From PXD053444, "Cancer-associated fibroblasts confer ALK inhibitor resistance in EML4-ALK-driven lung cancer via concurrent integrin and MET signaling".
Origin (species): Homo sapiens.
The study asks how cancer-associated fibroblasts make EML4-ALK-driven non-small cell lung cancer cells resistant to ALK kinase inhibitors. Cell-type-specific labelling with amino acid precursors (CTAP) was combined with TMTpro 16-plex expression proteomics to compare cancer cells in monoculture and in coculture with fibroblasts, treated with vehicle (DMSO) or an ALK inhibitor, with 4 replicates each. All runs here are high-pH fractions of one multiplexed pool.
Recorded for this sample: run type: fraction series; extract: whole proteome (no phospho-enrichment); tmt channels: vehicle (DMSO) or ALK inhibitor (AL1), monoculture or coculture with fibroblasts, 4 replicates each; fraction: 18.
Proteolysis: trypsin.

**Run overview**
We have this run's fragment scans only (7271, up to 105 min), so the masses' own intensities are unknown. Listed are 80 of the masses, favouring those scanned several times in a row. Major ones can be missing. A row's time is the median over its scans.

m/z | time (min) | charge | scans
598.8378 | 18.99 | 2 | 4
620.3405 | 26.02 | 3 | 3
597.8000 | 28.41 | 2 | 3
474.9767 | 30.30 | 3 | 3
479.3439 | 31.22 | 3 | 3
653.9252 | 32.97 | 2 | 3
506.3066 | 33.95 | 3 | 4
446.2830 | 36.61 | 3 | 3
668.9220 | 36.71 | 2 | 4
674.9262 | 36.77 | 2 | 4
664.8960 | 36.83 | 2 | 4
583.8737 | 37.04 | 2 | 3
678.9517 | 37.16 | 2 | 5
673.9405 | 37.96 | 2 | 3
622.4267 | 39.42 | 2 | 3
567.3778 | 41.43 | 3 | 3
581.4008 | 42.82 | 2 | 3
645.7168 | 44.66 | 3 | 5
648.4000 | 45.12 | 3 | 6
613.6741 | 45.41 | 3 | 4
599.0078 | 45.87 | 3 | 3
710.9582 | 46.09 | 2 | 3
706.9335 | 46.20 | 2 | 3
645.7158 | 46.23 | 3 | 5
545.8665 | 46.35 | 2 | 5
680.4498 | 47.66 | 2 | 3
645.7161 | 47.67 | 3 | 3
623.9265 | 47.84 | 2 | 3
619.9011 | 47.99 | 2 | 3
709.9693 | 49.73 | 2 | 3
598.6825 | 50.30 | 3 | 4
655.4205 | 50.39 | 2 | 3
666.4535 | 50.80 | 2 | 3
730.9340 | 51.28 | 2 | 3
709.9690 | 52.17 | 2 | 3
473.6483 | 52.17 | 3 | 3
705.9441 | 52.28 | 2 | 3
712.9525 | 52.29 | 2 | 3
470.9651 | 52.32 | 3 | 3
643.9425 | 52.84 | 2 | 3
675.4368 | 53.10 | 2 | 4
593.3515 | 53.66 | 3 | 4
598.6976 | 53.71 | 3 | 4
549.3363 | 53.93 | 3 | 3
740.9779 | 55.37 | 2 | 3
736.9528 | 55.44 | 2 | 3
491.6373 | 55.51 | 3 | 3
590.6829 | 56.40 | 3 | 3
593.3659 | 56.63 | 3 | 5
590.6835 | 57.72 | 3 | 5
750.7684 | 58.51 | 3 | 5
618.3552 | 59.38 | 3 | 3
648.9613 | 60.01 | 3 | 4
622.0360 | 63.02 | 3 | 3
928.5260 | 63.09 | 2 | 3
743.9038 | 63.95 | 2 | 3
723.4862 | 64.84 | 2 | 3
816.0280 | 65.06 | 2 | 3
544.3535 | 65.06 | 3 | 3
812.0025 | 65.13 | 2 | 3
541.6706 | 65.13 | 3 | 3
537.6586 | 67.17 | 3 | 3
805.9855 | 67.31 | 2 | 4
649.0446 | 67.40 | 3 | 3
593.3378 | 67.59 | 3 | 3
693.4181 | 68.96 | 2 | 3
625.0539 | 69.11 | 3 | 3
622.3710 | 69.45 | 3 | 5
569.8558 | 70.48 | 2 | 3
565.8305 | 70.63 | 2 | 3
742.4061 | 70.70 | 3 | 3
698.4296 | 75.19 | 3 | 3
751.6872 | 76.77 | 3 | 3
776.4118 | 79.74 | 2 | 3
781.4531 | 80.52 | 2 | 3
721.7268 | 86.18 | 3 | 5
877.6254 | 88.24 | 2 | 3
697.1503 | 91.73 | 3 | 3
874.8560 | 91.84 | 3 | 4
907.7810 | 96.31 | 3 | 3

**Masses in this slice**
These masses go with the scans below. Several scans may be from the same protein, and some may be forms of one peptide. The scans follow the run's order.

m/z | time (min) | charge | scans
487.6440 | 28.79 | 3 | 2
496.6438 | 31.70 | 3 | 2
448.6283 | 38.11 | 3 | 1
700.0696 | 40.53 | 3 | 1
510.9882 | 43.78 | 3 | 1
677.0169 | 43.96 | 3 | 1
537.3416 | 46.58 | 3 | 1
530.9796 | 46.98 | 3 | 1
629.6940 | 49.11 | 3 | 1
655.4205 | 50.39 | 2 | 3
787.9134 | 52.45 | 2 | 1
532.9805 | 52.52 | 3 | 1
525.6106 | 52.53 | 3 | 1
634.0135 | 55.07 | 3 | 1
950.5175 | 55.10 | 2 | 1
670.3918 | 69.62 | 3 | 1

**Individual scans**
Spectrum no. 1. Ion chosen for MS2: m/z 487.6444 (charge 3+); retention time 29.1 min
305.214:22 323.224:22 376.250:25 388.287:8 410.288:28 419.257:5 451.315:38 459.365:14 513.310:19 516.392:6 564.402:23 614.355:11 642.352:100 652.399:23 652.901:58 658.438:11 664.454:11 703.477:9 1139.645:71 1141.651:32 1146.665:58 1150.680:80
Putative peptide: (tmtpro)-AHEVRIK(tmtpro)
Confidence in the match: 0.98
Source protein: Alcohol dehydrogenase class-3 (ADH5, P11766) (or a close relative)
Peak annotations:
- y1+ +K(tmtpro), 451.315
- y2+ +I, 564.402
- y4++ +VR, 410.288
- b1+ +(tmtpro)-A, 376.250
- b2+ +H, 513.310
- b3+ +E, 642.352
- y3-NH3+, 703.477
- a3+, 614.355
- intact tag, 305.214

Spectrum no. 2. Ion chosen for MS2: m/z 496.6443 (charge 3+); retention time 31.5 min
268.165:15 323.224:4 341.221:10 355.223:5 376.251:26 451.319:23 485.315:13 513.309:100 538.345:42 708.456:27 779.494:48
Putative peptide: (tmtpro)-AHPVAVASK(tmtpro)
Confidence in the match: 0.99
Source protein: Methyl-CpG-binding domain protein 1 (MBD1, Q9UIS9)
Peak annotations:
- y1+ +K(tmtpro), 451.319
- y4+ +VAS, 708.456
- y5+ +A, 779.494
- b1+ +(tmtpro)-A, 376.251
- b2+ +H, 513.309
- b4++ +PV, 355.223
- a2+, 485.315
- internal PVA, 268.165

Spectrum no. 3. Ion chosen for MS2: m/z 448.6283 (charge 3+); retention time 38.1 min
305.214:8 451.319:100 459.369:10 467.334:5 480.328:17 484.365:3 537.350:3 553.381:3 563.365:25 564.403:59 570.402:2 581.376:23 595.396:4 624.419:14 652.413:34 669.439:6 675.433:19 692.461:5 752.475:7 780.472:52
Putative peptide: LRPITAQLK(tmtpro)
Confidence in the match: 0.99
Source protein: Dedicator of cytokinesis protein 7 (DOCK7, Q96N67)
Peak annotations:
- y1+ +K(tmtpro), 451.319
- y2+ +L, 564.403
- y3+ +Q, 692.461
- b4+, 480.328
- b5+ +T, 581.376
- b6+ +A, 652.413
- b7+ +Q, 780.472
- y3-NH3+, 675.433
- b5-H2O+, 563.365
- a5+, 553.381
- a6+, 624.419
- a7+, 752.475
- intact tag, 305.214

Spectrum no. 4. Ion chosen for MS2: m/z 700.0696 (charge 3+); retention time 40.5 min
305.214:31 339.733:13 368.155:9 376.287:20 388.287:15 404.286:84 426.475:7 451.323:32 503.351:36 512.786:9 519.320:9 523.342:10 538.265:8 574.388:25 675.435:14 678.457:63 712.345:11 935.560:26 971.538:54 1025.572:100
Putative peptide: (tmtpro)-VVATTQMQAADARK(tmtpro)
Confidence in the match: 0.99
Source protein: Aminopeptidase N (ANPEP, P15144)
Peak annotations:
- y1+ +K(tmtpro), 451.323
- y3+ +AR, 678.457
- y3++, 339.733
- y6+ +AAD, 935.560
- b1+ +(tmtpro)-V, 404.286
- b2+ +V, 503.351
- b3+ +A, 574.388
- b4+ +T, 675.435
- a1+, 376.287
- intact tag, 305.214

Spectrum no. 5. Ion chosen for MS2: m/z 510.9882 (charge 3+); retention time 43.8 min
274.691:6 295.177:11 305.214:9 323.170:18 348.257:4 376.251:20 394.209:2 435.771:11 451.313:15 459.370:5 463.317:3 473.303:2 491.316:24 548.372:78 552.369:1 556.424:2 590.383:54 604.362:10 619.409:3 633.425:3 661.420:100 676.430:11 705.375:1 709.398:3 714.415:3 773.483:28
Putative peptide: (tmtpro)-SVVAPPGAPK(tmtpro)
Confidence in the match: 0.99
Source protein: Eukaryotic peptide chain release factor GTP-binding subunit ERF3A (GSPT1, P15170)
Peak annotations:
- y2+ +PK(tmtpro), 548.372
- y2++, 274.691
- y3+ +A, 619.409
- y4+ +G, 676.430
- y5+ +P, 773.483
- y6++ +P, 435.771
- b2+ +(tmtpro)-SV, 491.316
- b3+ +V, 590.383
- b4+ +A, 661.420
- b2-H2O+, 473.303
- a2+, 463.317
- a4+, 633.425
- internal APPG, 323.170
- intact tag, 305.214

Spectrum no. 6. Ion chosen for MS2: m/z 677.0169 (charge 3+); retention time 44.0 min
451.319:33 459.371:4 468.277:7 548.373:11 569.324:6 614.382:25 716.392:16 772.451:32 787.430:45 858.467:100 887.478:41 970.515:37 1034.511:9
Putative peptide: (tmtpro)-YTFAAHM(ox)DGTYK(tmtpro)
Confidence in the match: 0.99
Source protein: Transmembrane emp24 domain-containing protein 2 (TMED2, Q15363)
Peak annotations:
- y1+ +K(tmtpro), 451.319
- y2+ +Y, 614.382
- y4+ +GT, 772.451
- y5+ +D, 887.478
- y6+ +M(ox), 1034.511
- b1+ +(tmtpro)-Y, 468.277
- b2+ +T, 569.324
- b3+ +F, 716.392
- b4+ +A, 787.430
- b5+ +A, 858.467
- y6-CH4SO+, 970.515

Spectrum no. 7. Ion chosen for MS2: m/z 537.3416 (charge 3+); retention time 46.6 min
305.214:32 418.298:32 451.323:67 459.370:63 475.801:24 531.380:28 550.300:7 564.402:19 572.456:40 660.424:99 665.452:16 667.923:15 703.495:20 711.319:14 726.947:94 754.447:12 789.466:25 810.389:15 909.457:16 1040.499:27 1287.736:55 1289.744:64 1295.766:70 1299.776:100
Putative peptide: (tmtpro)-LLEERTLK(tmtpro)
Confidence in the match: 0.98
Source protein: Rho-associated protein kinase 2 (ROCK2, O75116)
Peak annotations:
- y1+ +K(tmtpro), 451.323
- y2+ +L, 564.402
- y3+ +T, 665.452
- y5++ +ER, 475.801
- b1+ +(tmtpro)-L, 418.298
- b2+ +L, 531.380
- b3+ +E, 660.424
- b4+ +E, 789.466
- intact tag, 305.214

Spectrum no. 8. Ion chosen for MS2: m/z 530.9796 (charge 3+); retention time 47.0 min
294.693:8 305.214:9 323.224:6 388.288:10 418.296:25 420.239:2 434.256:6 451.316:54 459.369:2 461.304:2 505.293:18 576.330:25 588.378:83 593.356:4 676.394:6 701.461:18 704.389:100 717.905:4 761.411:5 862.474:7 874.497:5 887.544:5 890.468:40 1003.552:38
Putative peptide: (tmtpro)-EAAQWLHK(tmtpro)
Confidence in the match: 0.99
Source protein: 1-acyl-sn-glycerol-3-phosphate acyltransferase gamma (AGPAT3, Q9NRZ7)
Peak annotations:
- y1+ +K(tmtpro), 451.316
- y2+ +H, 588.378
- y2++, 294.693
- y3+ +L, 701.461
- y4+ +W, 887.544
- b1+ +(tmtpro)-E, 434.256
- b2+ +A, 505.293
- b3+ +A, 576.330
- b4+ +Q, 704.389
- b5+ +W, 890.468
- b6+ +L, 1003.552
- a4+, 676.394
- a5+, 862.474
- intact tag, 305.214

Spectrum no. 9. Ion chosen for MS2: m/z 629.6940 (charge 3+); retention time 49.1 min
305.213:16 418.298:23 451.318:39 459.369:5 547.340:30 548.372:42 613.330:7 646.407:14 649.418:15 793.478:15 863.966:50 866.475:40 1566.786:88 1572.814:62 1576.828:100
Putative peptide: (tmtpro)-IEVFC(cam)ERTPK(tmtpro)
Confidence in the match: 0.99
Source protein: Peptidyl-prolyl cis-trans isomerase-like 3 (PPIL3, Q9H2H8)
Peak annotations:
- y1+ +K(tmtpro), 451.318
- y2+ +P, 548.372
- y3+ +T, 649.418
- b1+ +(tmtpro)-I, 418.298
- b2+ +E, 547.340
- b3+ +V, 646.407
- b4+ +F, 793.478
- intact tag, 305.213

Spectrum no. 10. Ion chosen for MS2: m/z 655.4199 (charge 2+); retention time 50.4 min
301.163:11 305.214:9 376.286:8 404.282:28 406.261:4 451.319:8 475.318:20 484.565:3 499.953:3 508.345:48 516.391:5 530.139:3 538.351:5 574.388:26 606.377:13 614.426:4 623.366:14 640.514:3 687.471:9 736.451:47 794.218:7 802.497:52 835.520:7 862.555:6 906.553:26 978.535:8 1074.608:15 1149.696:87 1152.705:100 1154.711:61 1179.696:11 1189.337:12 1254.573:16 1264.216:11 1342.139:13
Putative peptide: (tmtpro)-VAVLDGK(tmtpro)
Confidence in the match: 0.99
Source protein: WD repeat-containing protein 82 (WDR82, Q6UXN9)
Peak annotations:
- y1+ +K(tmtpro), 451.319
- y2+ +G, 508.345
- y3+ +D, 623.366
- y4+ +L, 736.451
- y5+ +V, 835.520
- y6+ +A, 906.553
- b1+ +(tmtpro)-V, 404.282
- b2+ +A, 475.318
- b3+ +V, 574.388
- b4+ +L, 687.471
- b5+ +D, 802.497
- a1+, 376.286
- intact tag, 305.214

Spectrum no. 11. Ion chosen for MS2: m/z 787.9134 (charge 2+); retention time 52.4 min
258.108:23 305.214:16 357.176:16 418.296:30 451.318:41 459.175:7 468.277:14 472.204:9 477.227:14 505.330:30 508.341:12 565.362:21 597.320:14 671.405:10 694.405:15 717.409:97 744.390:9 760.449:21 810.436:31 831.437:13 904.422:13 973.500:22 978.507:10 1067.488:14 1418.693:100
Putative peptide: (tmtpro)-YEFC(cam)YGK(tmtpro)
Confidence in the match: 0.99
Source protein: Endoplasmic reticulum lectin 1 (ERLEC1, Q96DZ1)
Peak annotations:
- y1+ +K(tmtpro), 451.318
- y2+ +G, 508.341
- y3+ +Y, 671.405
- y4+ +C(cam), 831.437
- y5+ +F, 978.507
- b1+ +(tmtpro)-Y, 468.277
- b2+ +E, 597.320
- b3+ +F, 744.390
- b4+ +C(cam), 904.422
- b5+ +Y, 1067.488
- intact tag, 305.214

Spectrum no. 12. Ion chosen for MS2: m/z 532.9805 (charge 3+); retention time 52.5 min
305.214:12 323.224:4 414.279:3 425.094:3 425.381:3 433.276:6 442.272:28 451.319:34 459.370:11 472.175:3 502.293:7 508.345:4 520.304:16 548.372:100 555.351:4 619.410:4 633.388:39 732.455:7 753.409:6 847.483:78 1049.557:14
Putative peptide: (tmtpro)-QSLVDMAPK(tmtpro)
Confidence in the match: 0.99
Source protein: DNA-directed RNA polymerases I, II, and III subunit RPABC1 (POLR2E, P19388)
Peak annotations:
- y1+ +K(tmtpro), 451.319
- y2+ +P, 548.372
- y3+ +A, 619.410
- b1+ +(tmtpro)-Q, 433.276
- b2+ +S, 520.304
- b3+ +L, 633.388
- b4+ +V, 732.455
- b5+ +D, 847.483
- b7+ +MA, 1049.557
- b2-H2O+, 502.293
- intact tag, 305.214

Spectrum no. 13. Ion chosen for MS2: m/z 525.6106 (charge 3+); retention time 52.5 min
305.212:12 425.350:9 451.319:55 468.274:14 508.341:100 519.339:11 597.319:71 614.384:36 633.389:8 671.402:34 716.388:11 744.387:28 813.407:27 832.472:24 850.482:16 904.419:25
Same neutral mass as scan 11, in a different charge state and at about the same time. Shared peaks include that scan's b1+, b2+, b3+, b4+, y1+, y2+ and y3+.
Putative peptide: (tmtpro)-YEFC(cam)YGK(tmtpro)
Confidence in the match: 0.99
Source protein: Endoplasmic reticulum lectin 1 (ERLEC1, Q96DZ1)
Peak annotations:
- y1+ +K(tmtpro), 451.319
- y2+ +G, 508.341
- y3+ +Y, 671.402
- b1+ +(tmtpro)-Y, 468.274
- b2+ +E, 597.319
- b3+ +F, 744.387
- b4+ +C(cam), 904.419
- a3+, 716.388
- intact tag, 305.212

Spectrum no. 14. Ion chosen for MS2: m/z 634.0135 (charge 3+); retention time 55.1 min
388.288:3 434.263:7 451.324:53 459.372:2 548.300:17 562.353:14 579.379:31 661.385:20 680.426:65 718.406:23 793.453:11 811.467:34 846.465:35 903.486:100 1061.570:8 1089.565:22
Putative peptide: (tmtpro)-ENLGQGWMTQK(tmtpro)
Confidence in the match: 0.99
Source protein: Epoxide hydrolase 1 (EPHX1, P07099)
Peak annotations:
- y1+ +K(tmtpro), 451.324
- y2+ +Q, 579.379
- y3+ +T, 680.426
- y4+ +M, 811.467
- b2+ +(tmtpro)-EN, 548.300
- b3+ +L, 661.385
- b4+ +G, 718.406
- b5+ +Q, 846.465
- b6+ +G, 903.486
- b7+ +W, 1089.565
- y2-NH3+, 562.353
- y4-H2O+, 793.453
- a7+, 1061.570

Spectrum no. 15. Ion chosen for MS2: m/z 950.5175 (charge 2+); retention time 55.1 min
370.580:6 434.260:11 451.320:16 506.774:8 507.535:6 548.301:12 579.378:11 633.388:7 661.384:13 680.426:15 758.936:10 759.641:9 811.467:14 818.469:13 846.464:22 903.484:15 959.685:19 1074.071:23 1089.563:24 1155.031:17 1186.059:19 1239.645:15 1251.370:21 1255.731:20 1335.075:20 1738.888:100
Same neutral mass as scan 14, at another charge and at about the same time. Shared peaks include scan 14's b3+, b5+, b6+, b7+, y1+, y2+, y3+ and y4+.
Putative peptide: (tmtpro)-ENLGQGWMTQK(tmtpro)
Confidence in the match: 0.99
Source protein: Epoxide hydrolase 1 (EPHX1, P07099)
Peak annotations:
- y1+ +K(tmtpro), 451.320
- y2+ +Q, 579.378
- y3+ +T, 680.426
- y4+ +M, 811.467
- y8+, 1239.645
- b1+ +(tmtpro)-E, 434.260
- b2+ +N, 548.301
- b3+ +L, 661.384
- b5+ +GQ, 846.464
- b6+ +G, 903.484
- b7+ +W, 1089.563
- a3+, 633.388
- a5+, 818.469

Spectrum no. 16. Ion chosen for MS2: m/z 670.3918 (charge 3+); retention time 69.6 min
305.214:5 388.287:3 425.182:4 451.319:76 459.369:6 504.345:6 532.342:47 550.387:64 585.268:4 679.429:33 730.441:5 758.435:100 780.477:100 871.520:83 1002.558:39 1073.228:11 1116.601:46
Putative peptide: (tmtpro)-NLPEIMNITEVK(tmtpro)
Confidence in the match: 0.99
Source protein: EKC/KEOPS complex subunit TPRKB (TPRKB, Q9Y3C4)
Peak annotations:
- y1+ +K(tmtpro), 451.319
- y2+ +V, 550.387
- y3+ +E, 679.429
- y4+ +T, 780.477
- b2+ +(tmtpro)-NL, 532.342
- b4+ +PE, 758.435
- b5+ +I, 871.520
- b6+ +M, 1002.558
- b7+ +N, 1116.601
- a2+, 504.345
- a4+, 730.441
- internal PEIMN, 585.268
- intact tag, 305.214

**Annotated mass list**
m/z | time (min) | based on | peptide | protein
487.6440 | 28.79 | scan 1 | (tmtpro)-AHEVRIK(tmtpro) | ADH5 (or a close relative)
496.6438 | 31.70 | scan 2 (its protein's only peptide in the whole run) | (tmtpro)-AHPVAVASK(tmtpro) | MBD1 (rests on one peptide)
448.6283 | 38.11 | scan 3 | LRPITAQLK(tmtpro) | DOCK7
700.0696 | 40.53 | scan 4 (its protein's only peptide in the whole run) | (tmtpro)-VVATTQMQAADARK(tmtpro) | ANPEP (rests on one peptide)
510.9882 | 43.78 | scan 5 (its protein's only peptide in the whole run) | (tmtpro)-SVVAPPGAPK(tmtpro) | GSPT1 (rests on one peptide)
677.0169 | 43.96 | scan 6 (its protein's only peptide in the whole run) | (tmtpro)-YTFAAHM(ox)DGTYK(tmtpro) | TMED2 (rests on one peptide)
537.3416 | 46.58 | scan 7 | (tmtpro)-LLEERTLK(tmtpro) | ROCK2
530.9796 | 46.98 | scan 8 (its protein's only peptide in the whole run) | (tmtpro)-EAAQWLHK(tmtpro) | AGPAT3 (rests on one peptide)
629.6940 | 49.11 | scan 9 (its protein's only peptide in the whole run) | (tmtpro)-IEVFC(cam)ERTPK(tmtpro) | PPIL3 (rests on one peptide)
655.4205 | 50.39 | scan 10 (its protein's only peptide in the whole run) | (tmtpro)-VAVLDGK(tmtpro) | WDR82 (rests on one peptide)
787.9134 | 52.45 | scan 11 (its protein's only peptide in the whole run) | (tmtpro)-YEFC(cam)YGK(tmtpro) | ERLEC1 (rests on one peptide)
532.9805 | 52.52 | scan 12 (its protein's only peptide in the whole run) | (tmtpro)-QSLVDMAPK(tmtpro) | POLR2E (rests on one peptide)
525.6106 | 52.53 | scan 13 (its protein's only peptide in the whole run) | (tmtpro)-YEFC(cam)YGK(tmtpro) | ERLEC1 (rests on one peptide)
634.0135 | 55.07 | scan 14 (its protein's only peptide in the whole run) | (tmtpro)-ENLGQGWMTQK(tmtpro) | EPHX1 (rests on one peptide)
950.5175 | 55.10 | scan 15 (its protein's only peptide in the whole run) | (tmtpro)-ENLGQGWMTQK(tmtpro) | EPHX1 (rests on one peptide)
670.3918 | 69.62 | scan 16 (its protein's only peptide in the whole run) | (tmtpro)-NLPEIMNITEVK(tmtpro) | TPRKB (rests on one peptide)